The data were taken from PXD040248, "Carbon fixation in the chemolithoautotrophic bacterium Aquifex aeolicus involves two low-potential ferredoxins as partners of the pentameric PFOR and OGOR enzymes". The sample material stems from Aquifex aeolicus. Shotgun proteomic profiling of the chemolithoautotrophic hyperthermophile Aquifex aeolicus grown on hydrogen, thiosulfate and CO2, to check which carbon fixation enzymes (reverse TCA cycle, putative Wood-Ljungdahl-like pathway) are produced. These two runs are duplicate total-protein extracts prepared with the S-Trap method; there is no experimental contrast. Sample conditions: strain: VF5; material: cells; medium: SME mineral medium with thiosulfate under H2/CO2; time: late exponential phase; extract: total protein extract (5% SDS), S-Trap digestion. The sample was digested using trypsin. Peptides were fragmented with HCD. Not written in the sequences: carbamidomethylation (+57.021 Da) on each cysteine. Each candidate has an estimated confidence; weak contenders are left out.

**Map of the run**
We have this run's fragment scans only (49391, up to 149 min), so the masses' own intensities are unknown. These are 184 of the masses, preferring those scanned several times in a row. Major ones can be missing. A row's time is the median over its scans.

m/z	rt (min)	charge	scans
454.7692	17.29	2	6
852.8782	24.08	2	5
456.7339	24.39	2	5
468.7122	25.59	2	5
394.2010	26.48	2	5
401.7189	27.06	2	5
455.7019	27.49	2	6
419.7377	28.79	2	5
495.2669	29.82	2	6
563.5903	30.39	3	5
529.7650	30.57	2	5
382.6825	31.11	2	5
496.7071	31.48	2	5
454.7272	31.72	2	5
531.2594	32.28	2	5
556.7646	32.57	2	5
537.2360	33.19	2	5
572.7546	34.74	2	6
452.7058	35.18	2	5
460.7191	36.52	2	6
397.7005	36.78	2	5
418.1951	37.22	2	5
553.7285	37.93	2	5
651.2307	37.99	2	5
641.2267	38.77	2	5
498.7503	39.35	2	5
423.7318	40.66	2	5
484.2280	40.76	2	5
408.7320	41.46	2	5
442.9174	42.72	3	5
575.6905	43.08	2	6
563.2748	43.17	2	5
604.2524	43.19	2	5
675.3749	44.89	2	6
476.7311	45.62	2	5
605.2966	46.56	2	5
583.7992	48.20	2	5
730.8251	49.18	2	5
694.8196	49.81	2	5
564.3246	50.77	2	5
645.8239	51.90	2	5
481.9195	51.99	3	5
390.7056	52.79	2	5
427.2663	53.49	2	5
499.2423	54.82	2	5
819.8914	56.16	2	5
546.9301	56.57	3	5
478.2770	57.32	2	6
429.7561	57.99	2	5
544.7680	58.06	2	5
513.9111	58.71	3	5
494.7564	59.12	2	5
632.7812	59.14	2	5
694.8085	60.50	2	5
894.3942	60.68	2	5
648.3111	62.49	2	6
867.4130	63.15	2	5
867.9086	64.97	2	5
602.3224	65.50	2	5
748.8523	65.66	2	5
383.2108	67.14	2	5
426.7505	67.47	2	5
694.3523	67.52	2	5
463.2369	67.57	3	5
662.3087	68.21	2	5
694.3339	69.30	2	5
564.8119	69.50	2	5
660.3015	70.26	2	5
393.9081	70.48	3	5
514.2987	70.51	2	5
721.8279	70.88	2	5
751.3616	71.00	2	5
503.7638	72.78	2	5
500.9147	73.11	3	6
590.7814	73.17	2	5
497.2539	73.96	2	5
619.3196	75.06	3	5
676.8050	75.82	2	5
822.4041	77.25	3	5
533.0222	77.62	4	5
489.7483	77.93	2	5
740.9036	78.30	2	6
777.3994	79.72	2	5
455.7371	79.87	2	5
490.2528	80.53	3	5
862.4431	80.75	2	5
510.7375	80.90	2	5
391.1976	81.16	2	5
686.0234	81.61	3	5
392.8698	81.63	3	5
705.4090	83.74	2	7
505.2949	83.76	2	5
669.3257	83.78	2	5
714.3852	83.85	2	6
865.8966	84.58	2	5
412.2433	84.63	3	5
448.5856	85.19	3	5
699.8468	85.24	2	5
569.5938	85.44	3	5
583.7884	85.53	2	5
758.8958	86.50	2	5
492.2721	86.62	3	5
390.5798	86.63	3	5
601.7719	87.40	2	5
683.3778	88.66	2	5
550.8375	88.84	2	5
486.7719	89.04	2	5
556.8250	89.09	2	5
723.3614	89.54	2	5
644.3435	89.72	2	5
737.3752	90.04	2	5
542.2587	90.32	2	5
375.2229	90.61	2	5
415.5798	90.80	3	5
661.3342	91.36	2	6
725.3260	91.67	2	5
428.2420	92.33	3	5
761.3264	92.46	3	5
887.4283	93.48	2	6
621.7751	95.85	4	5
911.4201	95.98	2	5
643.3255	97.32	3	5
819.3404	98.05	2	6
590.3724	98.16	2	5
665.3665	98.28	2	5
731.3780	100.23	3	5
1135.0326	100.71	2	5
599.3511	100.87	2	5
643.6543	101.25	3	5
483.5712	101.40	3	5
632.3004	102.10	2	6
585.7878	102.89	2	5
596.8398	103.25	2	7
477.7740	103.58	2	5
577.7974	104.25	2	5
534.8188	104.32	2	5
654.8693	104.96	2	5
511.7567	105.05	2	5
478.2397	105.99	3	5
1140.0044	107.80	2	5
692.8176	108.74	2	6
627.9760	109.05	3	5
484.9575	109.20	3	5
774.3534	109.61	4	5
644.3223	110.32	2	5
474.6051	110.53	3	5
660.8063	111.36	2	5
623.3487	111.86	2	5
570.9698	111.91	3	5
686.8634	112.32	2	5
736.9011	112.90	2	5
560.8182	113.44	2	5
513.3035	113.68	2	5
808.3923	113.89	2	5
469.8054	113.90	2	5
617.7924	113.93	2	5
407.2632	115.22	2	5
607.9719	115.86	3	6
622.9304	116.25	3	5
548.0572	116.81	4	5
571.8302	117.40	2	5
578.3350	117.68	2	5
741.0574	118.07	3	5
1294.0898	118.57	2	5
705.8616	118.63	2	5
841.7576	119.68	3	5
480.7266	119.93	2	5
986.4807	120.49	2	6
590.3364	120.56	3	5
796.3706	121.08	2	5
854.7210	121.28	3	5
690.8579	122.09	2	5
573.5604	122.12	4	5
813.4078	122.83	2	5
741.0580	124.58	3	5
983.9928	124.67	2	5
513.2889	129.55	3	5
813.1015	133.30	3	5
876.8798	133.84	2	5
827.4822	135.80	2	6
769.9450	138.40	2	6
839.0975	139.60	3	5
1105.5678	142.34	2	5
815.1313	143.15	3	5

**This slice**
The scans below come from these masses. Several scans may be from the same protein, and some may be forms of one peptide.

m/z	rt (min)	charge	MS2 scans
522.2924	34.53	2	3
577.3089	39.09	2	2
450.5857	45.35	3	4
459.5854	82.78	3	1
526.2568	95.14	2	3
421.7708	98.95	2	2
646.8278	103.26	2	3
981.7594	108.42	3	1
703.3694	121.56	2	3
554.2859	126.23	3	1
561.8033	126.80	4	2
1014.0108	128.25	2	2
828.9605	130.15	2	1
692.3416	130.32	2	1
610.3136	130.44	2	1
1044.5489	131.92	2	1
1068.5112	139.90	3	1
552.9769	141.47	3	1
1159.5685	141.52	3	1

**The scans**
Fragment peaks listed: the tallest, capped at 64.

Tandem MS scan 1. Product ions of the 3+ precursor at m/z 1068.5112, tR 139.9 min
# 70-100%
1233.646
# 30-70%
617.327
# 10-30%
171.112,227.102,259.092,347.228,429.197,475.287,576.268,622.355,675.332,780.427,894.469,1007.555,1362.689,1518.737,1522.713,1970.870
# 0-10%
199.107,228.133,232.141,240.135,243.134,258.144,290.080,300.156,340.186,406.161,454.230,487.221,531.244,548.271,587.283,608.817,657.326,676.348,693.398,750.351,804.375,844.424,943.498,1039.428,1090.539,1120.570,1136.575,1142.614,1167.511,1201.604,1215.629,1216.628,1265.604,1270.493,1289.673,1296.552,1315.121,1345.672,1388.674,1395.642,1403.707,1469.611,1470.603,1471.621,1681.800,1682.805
Rank 1: GIEEFVEKPLFNDYCEPELNSAFGASLK
ID confidence: very high, 99%
From: Uncharacterized protein (aq_1843, O67697)
Identified fragments: 171.112 is b2, 199.107 is int(EP-CO), 227.102 is int(EP), 228.133 is int(LN), 240.135 is int(EK-H2O), 243.134 is int(IE), 258.144 is int(EK), 259.092 is int(EE), 290.080 is int(CE), 300.156 is b3, 340.186 is int(PEL), 347.228 is y3, 406.161 is int(EEF), 429.197 is b4, 454.230 is int(PELN), 475.287 is y5, 548.271 is a5, 576.268 is b5, 587.283 is int(PLFND), 608.817 is y12-NH3++, 617.327 is y12++, 622.355 is y6, 657.326 is b6-H2O, 675.332 is b6, 693.398 is y7, 780.427 is y8, 804.375 is b7, 894.469 is y9, 1007.555 is y10, 1142.614 is b10, 1215.629 is y12-H2O, 1216.628 is y12-NH3, 1233.646 is y12, 1289.673 is b11, 1345.672 is y13-NH3, 1362.689 is y13, 1403.707 is b12, 1518.737 is b13, 1522.713 is y14, 1681.800 is b14, 1682.805 is b14 isotope, 1970.870 is b16

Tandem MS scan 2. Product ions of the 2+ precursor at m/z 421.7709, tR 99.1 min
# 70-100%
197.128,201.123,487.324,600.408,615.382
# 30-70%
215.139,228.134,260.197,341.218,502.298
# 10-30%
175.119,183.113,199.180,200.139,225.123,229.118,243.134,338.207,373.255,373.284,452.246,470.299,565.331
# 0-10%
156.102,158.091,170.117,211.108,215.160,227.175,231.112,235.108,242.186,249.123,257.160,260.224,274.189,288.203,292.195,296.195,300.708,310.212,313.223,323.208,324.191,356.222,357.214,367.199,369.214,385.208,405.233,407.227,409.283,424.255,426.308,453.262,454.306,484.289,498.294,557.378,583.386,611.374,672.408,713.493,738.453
Rank 1: ELINLIK
ID confidence: very high, 98%
From: Biotin carboxyl carrier protein of acetyl-CoA carboxylase (accB, O67375)
Identified fragments: 215.139 is a2, 225.123 is b2-H2O, 242.186 is y2-H2O, 243.134 is b2, 260.197 is y2, 292.195 is y5-NH3++, 300.708 is y5++, 338.207 is b3-H2O, 341.218 is int(LIN), 356.222 is b3, 373.284 is y3, 452.246 is b4-H2O, 454.306 is int(LINL), 470.299 is y4-NH3, 487.324 is y4, 565.331 is b5-H2O, 583.386 is y5-NH3, 600.408 is y5, 713.493 is y6

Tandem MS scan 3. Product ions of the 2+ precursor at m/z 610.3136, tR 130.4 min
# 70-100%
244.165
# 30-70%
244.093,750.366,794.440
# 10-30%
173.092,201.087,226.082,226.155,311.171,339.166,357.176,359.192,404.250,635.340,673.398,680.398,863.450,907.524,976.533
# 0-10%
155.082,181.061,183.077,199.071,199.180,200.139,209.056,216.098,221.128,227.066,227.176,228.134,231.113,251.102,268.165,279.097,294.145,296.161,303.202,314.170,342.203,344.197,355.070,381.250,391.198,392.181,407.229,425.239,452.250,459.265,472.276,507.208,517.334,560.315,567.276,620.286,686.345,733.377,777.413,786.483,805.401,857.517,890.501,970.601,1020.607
Rank 1: ENLLDYIDPK
ID confidence: very high, 99%
From: Thiazole synthase (thiG, O67926)
Identified fragments: 199.180 is int(LL-CO), 200.139 is int(NL-CO), 216.098 is a2, 226.082 is b2-H2O, 226.155 is y2-H2O, 227.066 is b2-NH3, 227.176 is int(LL), 228.134 is int(NL), 244.093 is b2, 244.165 is y2, 251.102 is int(DY-CO), 279.097 is int(DY), 339.166 is b3-H2O, 342.203 is int(LLD), 357.176 is b3, 359.192 is y3, 392.181 is int(LDY), 452.250 is b4-H2O, 472.276 is y4, 507.208 is int(DYID), 567.276 is b5-H2O, 635.340 is y5, 750.366 is y6, 863.450 is y7, 976.533 is y8
Probably mixed in: EALLNYLTGVK/2 at m/z 610.85, with 201.087 is b2, 303.202 is y3, 314.170 is b3, 404.250 is y4, 517.334 is y5, 680.398 is y6, 794.440 is y7, 907.524 is y8, 1020.607 is y9

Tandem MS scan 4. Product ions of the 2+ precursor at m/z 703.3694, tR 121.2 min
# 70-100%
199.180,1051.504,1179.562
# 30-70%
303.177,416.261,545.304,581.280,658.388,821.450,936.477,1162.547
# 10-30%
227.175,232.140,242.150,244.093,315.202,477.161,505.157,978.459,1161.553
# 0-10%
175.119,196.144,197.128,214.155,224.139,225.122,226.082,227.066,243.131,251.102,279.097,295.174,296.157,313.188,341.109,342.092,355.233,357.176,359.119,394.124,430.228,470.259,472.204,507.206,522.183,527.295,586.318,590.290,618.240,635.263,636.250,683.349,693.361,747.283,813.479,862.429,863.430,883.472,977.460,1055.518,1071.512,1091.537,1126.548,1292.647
Rank 1: LLQDDYLEIAGR
ID confidence: very high, 99%
From: Thiazole synthase (thiG, O67926)
Identified fragments: 175.119 is y1, 199.180 is a2, 227.175 is b2, 232.140 is y2, 244.093 is int(QD), 251.102 is int(DY-CO), 279.097 is int(DY), 303.177 is y3, 355.233 is b3, 357.176 is int(LQD), 359.119 is int(QDD), 394.124 is int(DDY), 416.261 is y4, 470.259 is b4, 472.204 is int(LQDD), 507.206 is int(DDYL), 522.183 is int(QDDY), 527.295 is y5-H2O, 545.304 is y5, 581.280 is y10-H2O++, 590.290 is y10++, 658.388 is y6, 821.450 is y7, 936.477 is y8, 1051.504 is y9, 1161.553 is y10-H2O, 1179.562 is y10, 1292.647 is y11
Probably mixed in: QLAIDFEGVDPAK/2 at m/z 701.86, with 242.150 is b2, 313.188 is b3, 315.202 is y3, 430.228 is y4, 586.318 is y6, 862.429 is y8, 977.460 is y9

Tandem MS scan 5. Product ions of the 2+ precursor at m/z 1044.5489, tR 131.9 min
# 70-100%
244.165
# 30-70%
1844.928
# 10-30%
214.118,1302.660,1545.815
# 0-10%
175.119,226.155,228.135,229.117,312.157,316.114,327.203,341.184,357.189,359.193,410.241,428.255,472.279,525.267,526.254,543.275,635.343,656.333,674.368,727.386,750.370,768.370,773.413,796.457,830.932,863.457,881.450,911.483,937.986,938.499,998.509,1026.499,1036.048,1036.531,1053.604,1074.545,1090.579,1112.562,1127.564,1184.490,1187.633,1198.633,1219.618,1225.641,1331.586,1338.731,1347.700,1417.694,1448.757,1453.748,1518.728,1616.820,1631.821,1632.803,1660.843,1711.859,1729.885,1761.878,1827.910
Against scan 3, this peptide measures about 868.47 Da heavier. The peaks in common include scan 3's y2, y3, y4, y5, y6 and y7. Shifted by that mass: scan 3's b2 to 1112.562 (b10 here), b3 to 1225.641 (b11 here).
Rank 1: VNITDPTKENLLDYIDPK
ID confidence: very high, 99%
From: Thiazole synthase (thiG, O67926)
Identified fragments: 214.118 is b2, 226.155 is y2-H2O, 228.135 is int(NI), 229.117 is int(LD), 244.165 is y2, 327.203 is b3, 341.184 is y3-H2O, 359.193 is y3, 410.241 is b4-H2O, 428.255 is b4, 472.279 is y4, 525.267 is b5-H2O, 526.254 is b5-NH3, 543.275 is b5, 635.343 is y5, 674.368 is y11++, 727.386 is b13++, 750.370 is y6, 773.413 is y13++, 830.932 is y14++, 863.457 is y7, 881.450 is y15++, 937.986 is y16++, 998.509 is b9, 1036.048 is precursor-NH3++, 1090.579 is y9, 1112.562 is b10, 1219.618 is y10, 1225.641 is b11, 1338.731 is b12, 1347.700 is y11, 1448.757 is y12, 1453.748 is b13, 1545.815 is y13, 1616.820 is b14, 1660.843 is y14, 1711.859 is b15-H2O, 1729.885 is b15, 1761.878 is y15, 1827.910 is b16-NH3, 1844.928 is b16

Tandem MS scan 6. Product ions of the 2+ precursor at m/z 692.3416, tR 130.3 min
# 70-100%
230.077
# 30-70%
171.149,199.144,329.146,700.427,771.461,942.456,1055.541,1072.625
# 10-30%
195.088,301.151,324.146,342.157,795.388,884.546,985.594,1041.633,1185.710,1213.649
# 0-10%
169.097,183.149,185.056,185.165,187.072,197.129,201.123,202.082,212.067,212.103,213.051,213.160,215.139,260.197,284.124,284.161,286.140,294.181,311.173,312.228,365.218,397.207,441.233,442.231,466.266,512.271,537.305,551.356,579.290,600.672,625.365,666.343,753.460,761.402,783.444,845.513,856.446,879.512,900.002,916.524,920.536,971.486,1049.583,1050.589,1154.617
Rank 1: DNVIFEEATAFK
ID confidence: very high, 99%
From: Uncharacterized RNA methyltransferase aq_257 (aq_257, O66617)
Identified fragments: 202.082 is a2, 212.067 is b2-H2O, 213.051 is b2-NH3, 230.077 is b2, 294.181 is y2, 301.151 is a3, 329.146 is b3, 365.218 is y3, 442.231 is b4, 466.266 is y4, 537.305 is y5, 666.343 is y6, 795.388 is y7, 942.456 is y8, 1055.541 is y9, 1154.617 is y10
Probably mixed in: VVLSTIAPTELLK/2 at m/z 692.43, with 199.144 is b2, 260.197 is y2, 312.228 is b3, 700.427 is y6, 771.461 is y7, 884.546 is y8, 985.594 is y9, 1072.625 is y10, 1185.710 is y11

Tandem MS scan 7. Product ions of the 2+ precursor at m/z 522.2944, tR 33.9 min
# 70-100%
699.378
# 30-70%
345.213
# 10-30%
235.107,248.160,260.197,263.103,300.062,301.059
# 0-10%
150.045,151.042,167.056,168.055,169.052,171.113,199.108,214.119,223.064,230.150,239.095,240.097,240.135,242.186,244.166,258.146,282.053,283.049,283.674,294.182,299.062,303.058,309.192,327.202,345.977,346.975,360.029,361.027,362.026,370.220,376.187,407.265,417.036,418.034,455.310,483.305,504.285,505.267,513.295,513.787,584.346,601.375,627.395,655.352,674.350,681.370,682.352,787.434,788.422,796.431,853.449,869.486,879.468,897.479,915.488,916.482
Rank 1: RVNITDPTK
ID confidence: very high, 99%
From: Thiazole synthase (thiG, O67926)
Identified fragments: 171.113 is int(PT-CO), 199.108 is int(PT), 214.119 is int(VN), 230.150 is y2-H2O, 248.160 is y2, 283.674 is b5-H2O++, 327.202 is y3-H2O, 345.213 is y3, 370.220 is b3, 455.310 is a4, 483.305 is b4, 513.295 is precursor-H2O++, 513.787 is precursor-NH3++, 584.346 is b5, 681.370 is b6-H2O, 682.352 is b6-NH3, 699.378 is b6, 788.422 is y7, 796.431 is b7, 869.486 is a8, 879.468 is b8-H2O, 897.479 is b8

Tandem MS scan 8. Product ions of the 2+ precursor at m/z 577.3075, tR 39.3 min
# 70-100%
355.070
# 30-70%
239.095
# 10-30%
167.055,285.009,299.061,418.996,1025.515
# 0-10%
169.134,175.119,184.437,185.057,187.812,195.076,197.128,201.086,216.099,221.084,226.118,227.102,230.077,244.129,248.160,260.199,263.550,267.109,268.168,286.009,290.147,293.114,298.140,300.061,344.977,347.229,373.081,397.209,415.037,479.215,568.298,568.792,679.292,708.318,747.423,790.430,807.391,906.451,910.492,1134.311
Rank 1: KDYTEAVVTK
ID confidence: very high, 99%
From: Uncharacterized RNA methyltransferase aq_257 (aq_257, O66617)
Identified fragments: 226.118 is b2-H2O, 227.102 is b2-NH3, 244.129 is b2, 248.160 is y2, 347.229 is y3, 568.298 is precursor-H2O++, 568.792 is precursor-NH3++, 708.318 is b6, 747.423 is y7, 807.391 is b7, 906.451 is b8, 910.492 is y8, 1025.515 is y9

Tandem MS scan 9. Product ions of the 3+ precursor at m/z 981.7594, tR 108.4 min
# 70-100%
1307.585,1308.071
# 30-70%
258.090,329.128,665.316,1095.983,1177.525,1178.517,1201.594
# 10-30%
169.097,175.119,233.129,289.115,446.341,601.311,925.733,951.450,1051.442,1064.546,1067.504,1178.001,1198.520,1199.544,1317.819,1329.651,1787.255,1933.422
Rank 1: APCPYYGECGGCQIQHLNYEEQLR via the M+1 peak
ID confidence: high, 90%
From: Uncharacterized RNA methyltransferase aq_257 (aq_257, O66617)
Identified fragments: 169.097 is b2, 175.119 is y1, 258.090 is int(PC), 329.128 is b3, 601.311 is y9++, 951.450 is y7, 1064.546 is y8, 1095.983 is y18++, 1177.525 is y19++, 1201.594 is y9, 1307.585 is y21++, 1329.651 is y10

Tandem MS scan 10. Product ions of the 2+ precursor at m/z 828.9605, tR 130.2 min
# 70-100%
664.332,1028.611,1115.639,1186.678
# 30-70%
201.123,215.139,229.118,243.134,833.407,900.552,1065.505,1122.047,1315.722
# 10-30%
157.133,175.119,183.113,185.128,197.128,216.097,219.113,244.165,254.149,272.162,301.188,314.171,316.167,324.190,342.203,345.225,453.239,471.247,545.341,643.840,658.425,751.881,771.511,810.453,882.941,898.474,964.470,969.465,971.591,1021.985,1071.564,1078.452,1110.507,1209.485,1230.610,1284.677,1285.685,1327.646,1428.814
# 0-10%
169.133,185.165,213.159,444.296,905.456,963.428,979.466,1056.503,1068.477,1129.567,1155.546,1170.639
Rank 1: EVLEASGAEIITVAVR
ID confidence: very high, 99%
From: Thiazole synthase (thiG, O67926)
Identified fragments: 175.119 is y1, 185.165 is int(VL-CO), 197.128 is int(IT-H2O), 201.123 is a2, 213.159 is int(VL), 215.139 is int(IT), 216.097 is int(ASG), 229.118 is b2, 243.134 is int(LE), 254.149 is int(TVA-H2O), 272.162 is int(TVA), 314.171 is int(LEA), 324.190 is b3-H2O, 342.203 is b3, 345.225 is y3, 444.296 is y4, 453.239 is b4-H2O, 471.247 is b4, 545.341 is y5, 658.425 is y6, 771.511 is y7, 900.552 is y8, 971.591 is y9, 1028.611 is y10, 1115.639 is y11, 1186.678 is y12, 1315.722 is y13, 1428.814 is y14

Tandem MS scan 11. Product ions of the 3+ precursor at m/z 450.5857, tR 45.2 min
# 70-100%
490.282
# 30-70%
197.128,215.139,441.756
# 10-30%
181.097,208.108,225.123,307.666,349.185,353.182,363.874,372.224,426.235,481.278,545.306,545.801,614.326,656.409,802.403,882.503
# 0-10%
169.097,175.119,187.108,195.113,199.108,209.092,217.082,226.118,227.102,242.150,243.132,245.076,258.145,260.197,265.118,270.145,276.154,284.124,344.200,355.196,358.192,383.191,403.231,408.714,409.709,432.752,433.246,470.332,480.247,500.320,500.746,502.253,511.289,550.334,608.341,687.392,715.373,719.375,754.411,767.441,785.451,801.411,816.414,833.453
Rank 1: EIQPPEGVKPQK
ID confidence: very high, 99%
From: Biotin carboxyl carrier protein of acetyl-CoA carboxylase (accB, O67375)
Identified fragments: 195.113 is int(PP), 199.108 is int(PE-CO), 209.092 is int(PE-H2O), 215.139 is a2, 225.123 is b2-H2O, 226.118 is int(QP), 227.102 is int(PE), 242.150 is y4-NH3++, 243.132 is b2, 258.145 is y2-NH3, 284.124 is int(PEG), 353.182 is b3-H2O, 355.196 is y3-NH3, 372.224 is y3, 383.191 is int(PEGV), 432.752 is y8-H2O++, 433.246 is y8-NH3++, 441.756 is y8++, 480.247 is int(PPEGV), 481.278 is y9-H2O++, 490.282 is y9++, 500.320 is y4, 511.289 is int(PEGVK), 545.306 is y10-H2O++, 545.801 is y10-NH3++, 608.341 is int(PPEGVK), 656.409 is y6, 767.441 is y7-H2O, 785.451 is y7, 882.503 is y8

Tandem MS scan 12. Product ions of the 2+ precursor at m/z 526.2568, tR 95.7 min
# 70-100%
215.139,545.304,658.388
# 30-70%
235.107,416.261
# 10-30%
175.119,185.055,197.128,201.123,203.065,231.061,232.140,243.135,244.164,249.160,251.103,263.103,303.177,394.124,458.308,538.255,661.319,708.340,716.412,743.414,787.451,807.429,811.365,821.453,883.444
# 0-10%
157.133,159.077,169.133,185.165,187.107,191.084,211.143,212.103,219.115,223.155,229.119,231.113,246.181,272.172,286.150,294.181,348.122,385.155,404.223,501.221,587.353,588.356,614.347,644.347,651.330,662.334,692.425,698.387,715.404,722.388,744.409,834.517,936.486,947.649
Relative to scan 4, this peptide measures about 354.23 Da lighter. Recurring here: that scan's y1, y2, y3, y4, y5, y6, y7 and y8.
Rank 1: DDYLEIAGR
ID confidence: very high, 99%
From: Thiazole synthase (thiG, O67926)
Identified fragments: 175.119 is y1, 203.065 is a2, 231.061 is b2, 232.140 is y2, 286.150 is y3-NH3, 303.177 is y3, 394.124 is b3, 416.261 is y4, 545.304 is y5, 658.388 is y6, 821.453 is y7, 936.486 is y8

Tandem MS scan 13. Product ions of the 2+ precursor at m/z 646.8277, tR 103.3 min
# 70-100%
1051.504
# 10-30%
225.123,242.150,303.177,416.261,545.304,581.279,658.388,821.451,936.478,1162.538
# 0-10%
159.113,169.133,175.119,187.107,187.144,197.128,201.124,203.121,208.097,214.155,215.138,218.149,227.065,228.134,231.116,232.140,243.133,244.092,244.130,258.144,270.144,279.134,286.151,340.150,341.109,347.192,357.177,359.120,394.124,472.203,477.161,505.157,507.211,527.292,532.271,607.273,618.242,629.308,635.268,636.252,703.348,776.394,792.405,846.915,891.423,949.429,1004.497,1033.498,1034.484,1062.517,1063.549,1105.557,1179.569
Relative to scan 4, the neutral mass is about 113.08 Da lighter. The peaks in common include that scan's y3, y4, y5, y6, y7, y8, y9 and y10. Shifted by that mass: that scan's b3 to 242.150 (b2 here), b4 to 357.177 (b3 here).
Rank 1: LQDDYLEIAGR
ID confidence: very high, 99%
From: Thiazole synthase (thiG, O67926)
Identified fragments: 175.119 is y1, 214.155 is a2, 215.138 is int(LE-CO), 225.123 is b2-NH3, 232.140 is y2, 242.150 is b2, 243.133 is int(LE), 244.092 is int(QD), 286.151 is y3-NH3, 303.177 is y3, 340.150 is b3-NH3, 357.177 is b3, 359.120 is int(QDD), 394.124 is int(DDY), 416.261 is y4, 472.203 is b4, 507.211 is int(DDYL), 527.292 is y5-H2O, 545.304 is y5, 581.279 is y10-H2O++, 607.273 is a5, 618.242 is b5-NH3, 635.268 is b5, 658.388 is y6, 821.451 is y7, 936.478 is y8, 1033.498 is y9-H2O, 1034.484 is y9-NH3, 1051.504 is y9, 1162.538 is y10-NH3, 1179.569 is y10

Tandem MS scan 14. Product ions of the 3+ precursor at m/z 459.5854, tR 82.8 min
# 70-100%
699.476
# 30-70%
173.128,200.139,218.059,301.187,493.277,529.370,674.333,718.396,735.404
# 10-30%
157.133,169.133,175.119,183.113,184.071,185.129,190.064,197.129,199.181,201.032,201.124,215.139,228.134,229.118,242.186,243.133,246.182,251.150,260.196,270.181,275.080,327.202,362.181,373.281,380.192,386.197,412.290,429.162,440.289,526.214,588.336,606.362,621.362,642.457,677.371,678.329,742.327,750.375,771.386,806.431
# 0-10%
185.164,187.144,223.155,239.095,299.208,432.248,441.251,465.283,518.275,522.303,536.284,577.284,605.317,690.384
Rank 1: HLEILPPSEDVK
ID confidence: very high, 99%
From: Biotin carboxyl carrier protein of acetyl-CoA carboxylase (accB, O67375)
Identified fragments: 223.155 is a2, 246.182 is y2, 251.150 is b2, 362.181 is b3-H2O, 380.192 is b3, 386.197 is y7++, 465.283 is a4, 493.277 is b4, 577.284 is y5, 606.362 is b5, 674.333 is y6, 771.386 is y7

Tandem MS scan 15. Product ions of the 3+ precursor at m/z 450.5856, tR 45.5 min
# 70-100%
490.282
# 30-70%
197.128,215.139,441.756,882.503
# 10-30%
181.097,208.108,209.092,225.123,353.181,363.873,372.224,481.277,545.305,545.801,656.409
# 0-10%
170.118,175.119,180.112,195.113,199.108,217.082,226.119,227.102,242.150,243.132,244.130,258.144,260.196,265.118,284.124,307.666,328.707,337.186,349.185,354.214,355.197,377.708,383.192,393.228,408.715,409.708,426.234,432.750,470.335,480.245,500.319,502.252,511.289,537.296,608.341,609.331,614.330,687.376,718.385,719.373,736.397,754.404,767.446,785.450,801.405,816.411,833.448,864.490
Same precursor as scan 11 and at about the same time. Recurring here: scan 11's b2, y3, y4, y6, y7, y8, y8++ and y9++.
Rank 1: EIQPPEGVKPQK
ID confidence: very high, 99%
From: Biotin carboxyl carrier protein of acetyl-CoA carboxylase (accB, O67375)
Identified fragments: 195.113 is int(PP), 199.108 is int(PE-CO), 209.092 is int(PE-H2O), 215.139 is a2, 225.123 is b2-H2O, 226.119 is int(QP), 227.102 is int(PE), 242.150 is y4-NH3++, 243.132 is b2, 258.144 is y2-NH3, 284.124 is int(PEG), 328.707 is y6++, 353.181 is b3-H2O, 354.214 is y3-H2O, 355.197 is y3-NH3, 372.224 is y3, 383.192 is int(PEGV), 393.228 is y7++, 432.750 is y8-H2O++, 441.756 is y8++, 480.245 is int(PPEGV), 481.277 is y9-H2O++, 490.282 is y9++, 500.319 is y4, 511.289 is int(PEGVK), 545.305 is y10-H2O++, 545.801 is y10-NH3++, 608.341 is int(PPEGVK), 656.409 is y6, 767.446 is y7-H2O, 785.450 is y7, 864.490 is y8-H2O, 882.503 is y8

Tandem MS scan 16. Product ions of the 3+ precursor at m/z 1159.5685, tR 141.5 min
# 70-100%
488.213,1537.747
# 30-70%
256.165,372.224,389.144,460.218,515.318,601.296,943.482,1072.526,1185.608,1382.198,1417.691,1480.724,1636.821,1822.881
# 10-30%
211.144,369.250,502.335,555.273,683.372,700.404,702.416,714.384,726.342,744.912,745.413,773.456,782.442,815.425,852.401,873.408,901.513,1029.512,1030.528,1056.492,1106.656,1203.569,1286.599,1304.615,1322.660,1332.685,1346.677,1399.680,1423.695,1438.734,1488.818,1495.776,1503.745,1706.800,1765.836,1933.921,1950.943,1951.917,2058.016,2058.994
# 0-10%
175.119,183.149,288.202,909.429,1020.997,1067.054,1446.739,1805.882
Rank 1: GLDLHCGVGFFTIPLSEQGNFIEGADANPSAIK via the M+2 peak
ID confidence: high, 85%
Not ruled out: GLDLHCGVGFFTIPLSEQ(+0.98)GNFIEGADANPSAIK via the M+1 peak (very low, 10%)
From: Uncharacterized RNA methyltransferase aq_257 (aq_257, O66617)
Identified fragments, taking the likeliest candidate: 515.318 is y5, 683.372 is y7-NH3, 700.404 is y7, 815.425 is y8, 852.401 is b8, 909.429 is b9, 943.482 is y10, 1020.997 is y20-NH3++, 1029.512 is y20++, 1056.492 is b10, 1072.526 is y11, 1185.608 is y12, 1203.569 is b11, 1286.599 is b12-H2O, 1304.615 is b12, 1332.685 is y13, 1399.680 is b13-H2O, 1417.691 is b13, 1423.695 is b27++, 1446.739 is y14, 1480.724 is b28++, 1503.745 is y15, 2058.016 is y20

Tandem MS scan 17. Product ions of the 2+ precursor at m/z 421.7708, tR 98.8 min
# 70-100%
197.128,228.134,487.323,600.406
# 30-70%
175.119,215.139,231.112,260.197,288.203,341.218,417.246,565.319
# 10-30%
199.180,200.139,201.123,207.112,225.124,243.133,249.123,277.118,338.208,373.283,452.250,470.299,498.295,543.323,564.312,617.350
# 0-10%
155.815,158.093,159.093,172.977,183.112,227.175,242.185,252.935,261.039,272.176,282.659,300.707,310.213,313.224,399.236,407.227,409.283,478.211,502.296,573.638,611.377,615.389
Same precursor as scan 2 and at about the same time. Shared peaks include that scan's b2, y2, y3, y4, y5 and y5++.
Rank 1: ELINLIK
ID confidence: high, 90%
From: Biotin carboxyl carrier protein of acetyl-CoA carboxylase (accB, O67375)
Identified fragments: 215.139 is a2, 225.124 is b2-H2O, 242.185 is y2-H2O, 243.133 is b2, 260.197 is y2, 300.707 is y5++, 338.208 is b3-H2O, 341.218 is int(LIN), 373.283 is y3, 452.250 is b4-H2O, 470.299 is y4-NH3, 487.323 is y4, 600.406 is y5

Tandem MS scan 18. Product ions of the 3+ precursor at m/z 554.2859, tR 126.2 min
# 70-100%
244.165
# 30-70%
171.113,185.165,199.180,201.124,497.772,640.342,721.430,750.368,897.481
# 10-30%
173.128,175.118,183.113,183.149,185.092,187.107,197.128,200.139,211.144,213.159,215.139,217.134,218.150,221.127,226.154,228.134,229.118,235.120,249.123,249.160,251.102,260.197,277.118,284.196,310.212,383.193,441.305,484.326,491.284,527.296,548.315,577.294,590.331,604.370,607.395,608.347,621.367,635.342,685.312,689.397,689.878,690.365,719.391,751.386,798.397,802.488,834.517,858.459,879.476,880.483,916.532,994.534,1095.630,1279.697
Compared with scan 5, this peptide measures about 427.25 Da lighter. The peaks in common include scan 5's y2, y5 and y6. Shifted by that mass: that scan's b10 to 685.312 (b6 here), b11 to 798.397 (b7 here).
Rank 1: DPTKENLLDYIDPK
ID confidence: high, 85%
From: Thiazole synthase (thiG, O67926)
Identified fragments: 185.092 is a2, 226.154 is y2-H2O, 244.165 is y2, 635.342 is y5, 685.312 is b6, 750.368 is y6, 798.397 is b7

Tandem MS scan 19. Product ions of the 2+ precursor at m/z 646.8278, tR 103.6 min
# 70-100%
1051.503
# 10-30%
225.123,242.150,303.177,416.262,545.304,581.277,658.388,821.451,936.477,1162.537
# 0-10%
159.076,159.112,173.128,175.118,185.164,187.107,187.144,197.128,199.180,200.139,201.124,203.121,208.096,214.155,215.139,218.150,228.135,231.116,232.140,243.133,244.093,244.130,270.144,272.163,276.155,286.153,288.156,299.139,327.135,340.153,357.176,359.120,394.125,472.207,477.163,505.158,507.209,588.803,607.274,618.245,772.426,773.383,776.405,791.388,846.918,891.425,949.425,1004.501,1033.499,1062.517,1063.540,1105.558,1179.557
The same precursor as scan 13 and at about the same time. Recurring here: that scan's y3, y4, y5, y6, y7, y8, y9 and y10.
Rank 1: LQDDYLEIAGR
ID confidence: very high, 99%
From: Thiazole synthase (thiG, O67926)
Identified fragments: 175.118 is y1, 214.155 is a2, 215.139 is int(LE-CO), 225.123 is b2-NH3, 232.140 is y2, 242.150 is b2, 243.133 is int(LE), 244.093 is int(QD), 286.153 is y3-NH3, 303.177 is y3, 340.153 is b3-NH3, 357.176 is b3, 359.120 is int(QDD), 394.125 is int(DDY), 416.262 is y4, 472.207 is b4, 507.209 is int(DDYL), 545.304 is y5, 581.277 is y10-H2O++, 618.245 is b5-NH3, 658.388 is y6, 821.451 is y7, 936.477 is y8, 1033.499 is y9-H2O, 1051.503 is y9, 1162.537 is y10-NH3, 1179.557 is y10

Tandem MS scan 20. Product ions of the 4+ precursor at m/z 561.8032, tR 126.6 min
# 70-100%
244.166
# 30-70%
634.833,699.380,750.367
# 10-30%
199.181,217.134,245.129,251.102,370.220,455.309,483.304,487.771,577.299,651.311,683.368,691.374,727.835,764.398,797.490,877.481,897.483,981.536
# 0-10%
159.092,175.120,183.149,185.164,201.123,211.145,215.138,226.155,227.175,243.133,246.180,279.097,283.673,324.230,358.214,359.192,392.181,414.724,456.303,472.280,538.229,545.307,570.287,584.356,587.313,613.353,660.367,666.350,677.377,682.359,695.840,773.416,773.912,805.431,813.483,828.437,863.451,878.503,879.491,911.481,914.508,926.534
Against scan 5, this peptide measures about 156.10 Da heavier. Recurring here: scan 5's y2, y3, y4, y6, y7 and y13++. Moved by the same mass, divided by the ion's charge: that scan's b2 to 370.220 (b3 here), b3 to 483.304 (b4 here), b4 to 584.356 (b5 here), b5 to 699.380 (b6 here), b13++ to 805.431 (b14++ here).
Rank 1: RVNITDPTKENLLDYIDPK
ID confidence: very high, 99%
From: Thiazole synthase (thiG, O67926)
Identified fragments: 199.181 is int(LL-CO), 215.138 is int(IT), 226.155 is y2-H2O, 227.175 is int(LL), 244.166 is y2, 251.102 is int(DY-CO), 279.097 is int(DY), 283.673 is b5-H2O++, 359.192 is y3, 370.220 is b3, 392.181 is int(LDY), 455.309 is a4, 472.280 is y4, 483.304 is b4, 570.287 is int(PTKEN), 584.356 is b5, 634.833 is b11++, 682.359 is b6-NH3, 683.368 is int(PTKENL), 691.374 is b12++, 699.380 is b6, 750.367 is y6, 773.416 is y13++, 773.912 is y13++ isotope, 805.431 is b14++, 863.451 is y7, 897.483 is b8

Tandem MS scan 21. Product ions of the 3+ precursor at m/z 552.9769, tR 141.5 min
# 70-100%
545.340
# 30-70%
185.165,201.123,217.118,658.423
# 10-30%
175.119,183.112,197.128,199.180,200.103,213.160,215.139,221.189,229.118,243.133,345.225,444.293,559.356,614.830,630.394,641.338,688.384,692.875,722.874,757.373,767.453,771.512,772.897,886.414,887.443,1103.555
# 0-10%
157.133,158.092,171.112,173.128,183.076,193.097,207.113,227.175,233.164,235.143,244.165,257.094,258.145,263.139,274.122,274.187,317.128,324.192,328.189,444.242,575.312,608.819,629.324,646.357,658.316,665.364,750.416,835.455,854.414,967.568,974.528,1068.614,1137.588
Same neutral mass as scan 10, at another charge, but 11 min later. Recurring here: scan 10's b2, y1, y3, y4, y5, y6 and y7.
Rank 1: EVLEASGAEIITVAVR
ID confidence: very high, 99%
From: Thiazole synthase (thiG, O67926)
Identified fragments: 158.092 is y1-NH3, 175.119 is y1, 201.123 is a2, 229.118 is b2, 274.187 is y2, 324.192 is b3-H2O, 345.225 is y3, 444.293 is y4, 545.340 is y5, 658.423 is y6, 757.373 is b8, 771.512 is y7, 886.414 is b9

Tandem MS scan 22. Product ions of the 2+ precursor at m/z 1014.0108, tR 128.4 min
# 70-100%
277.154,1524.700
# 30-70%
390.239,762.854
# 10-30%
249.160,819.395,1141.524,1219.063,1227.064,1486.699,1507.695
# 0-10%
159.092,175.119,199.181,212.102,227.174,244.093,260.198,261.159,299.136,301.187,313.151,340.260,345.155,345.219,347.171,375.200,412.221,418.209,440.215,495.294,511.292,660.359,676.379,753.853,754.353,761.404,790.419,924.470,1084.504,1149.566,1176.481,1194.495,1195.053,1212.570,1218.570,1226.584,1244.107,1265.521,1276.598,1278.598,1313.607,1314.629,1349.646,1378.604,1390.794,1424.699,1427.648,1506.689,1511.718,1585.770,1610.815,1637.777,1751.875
Rank 1: YLILPNTAGCYTAEEAIK
ID confidence: very high, 99%
From: Thiazole synthase (thiG, O67926)
Identified fragments: 199.181 is int(LI-CO), 212.102 is int(PN), 227.174 is int(LI), 249.160 is a2, 260.198 is y2, 277.154 is b2, 313.151 is int(PNT), 340.260 is int(LIL), 390.239 is b3, 660.359 is y6, 753.853 is y14-H2O++, 754.353 is y14-H2O++ isotope, 761.404 is y7, 762.854 is y14++, 819.395 is y15++, 924.470 is y8, 1084.504 is y9, 1141.524 is y10, 1313.607 is y12, 1349.646 is b12-H2O, 1427.648 is y13, 1506.689 is y14-H2O, 1524.700 is y14, 1637.777 is y15

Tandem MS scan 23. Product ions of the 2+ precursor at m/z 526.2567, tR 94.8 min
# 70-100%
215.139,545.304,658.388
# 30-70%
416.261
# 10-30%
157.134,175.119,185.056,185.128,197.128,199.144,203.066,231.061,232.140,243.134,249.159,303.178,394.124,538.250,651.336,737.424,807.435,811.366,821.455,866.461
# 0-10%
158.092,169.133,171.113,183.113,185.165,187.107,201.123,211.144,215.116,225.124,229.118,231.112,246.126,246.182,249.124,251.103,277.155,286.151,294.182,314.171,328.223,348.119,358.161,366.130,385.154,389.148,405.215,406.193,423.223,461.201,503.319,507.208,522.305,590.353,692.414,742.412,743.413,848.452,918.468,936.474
The same precursor as scan 12. The peaks in common include that scan's y1, y2, y3, y4, y5, y6, y7 and y8.
Rank 1: DDYLEIAGR
ID confidence: very high, 99%
From: Thiazole synthase (thiG, O67926)
Identified fragments: 157.134 is int(IA-CO), 158.092 is y1-NH3, 175.119 is y1, 185.128 is int(IA), 203.066 is a2, 215.116 is y2-NH3, 215.139 is int(LE-CO), 225.124 is int(LE-H2O), 231.061 is b2, 232.140 is y2, 243.134 is int(LE), 249.159 is int(YL-CO), 277.155 is int(YL), 286.151 is y3-NH3, 303.178 is y3, 314.171 is int(EIA), 366.130 is a3, 394.124 is b3, 416.261 is y4, 507.208 is b4, 545.304 is y5, 658.388 is y6, 821.455 is y7, 918.468 is y8-H2O, 936.474 is y8

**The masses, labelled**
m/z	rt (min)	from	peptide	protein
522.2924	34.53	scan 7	RVNITDPTK	thiG
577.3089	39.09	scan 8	KDYTEAVVTK	aq_257
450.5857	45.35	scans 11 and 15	EIQPPEGVKPQK	accB
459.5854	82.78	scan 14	HLEILPPSEDVK	accB
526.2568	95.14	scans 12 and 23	DDYLEIAGR	thiG
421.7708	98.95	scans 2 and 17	ELINLIK	accB
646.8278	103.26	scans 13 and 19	LQDDYLEIAGR	thiG
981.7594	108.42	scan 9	APCPYYGECGGCQIQHLNYEEQLR via the M+1 peak	aq_257
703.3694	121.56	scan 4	LLQDDYLEIAGR	thiG
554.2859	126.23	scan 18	DPTKENLLDYIDPK	thiG
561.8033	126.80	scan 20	RVNITDPTKENLLDYIDPK	thiG
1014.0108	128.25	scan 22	YLILPNTAGCYTAEEAIK	thiG
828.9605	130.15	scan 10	EVLEASGAEIITVAVR	thiG
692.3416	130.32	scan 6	DNVIFEEATAFK	aq_257
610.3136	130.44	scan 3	ENLLDYIDPK	thiG
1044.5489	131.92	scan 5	VNITDPTKENLLDYIDPK	thiG
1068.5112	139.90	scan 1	GIEEFVEKPLFNDYCEPELNSAFGASLK	Uncharacterized protein (O67697)
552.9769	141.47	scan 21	EVLEASGAEIITVAVR	thiG
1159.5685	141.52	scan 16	GLDLHCGVGFFTIPLSEQGNFIEGADANPSAIK via the M+2 peak	aq_257

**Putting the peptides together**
- Scans 2, 11, 14, 15 and 17: 3 peptides of Biotin carboxyl carrier protein of acetyl-CoA carboxylase (accB, O67375). These scans cover residues 9-15, 38-49 and 55-66 of its 154 residues.
- Scans 3, 4, 5, 7, 10, 12, 13, 18, 19, 20, 21, 22 and 23: 10 peptides of Thiazole synthase (thiG, O67926). These scans cover residues 7-18, 39-73 and 75-92 of its 267 residues.
- Scans 6, 8, 9 and 16: 4 peptides of Uncharacterized RNA methyltransferase aq_257 (aq_257, O66617). These scans cover residues 48-57, 68-91, 283-315 and 327-338 of its 425 residues.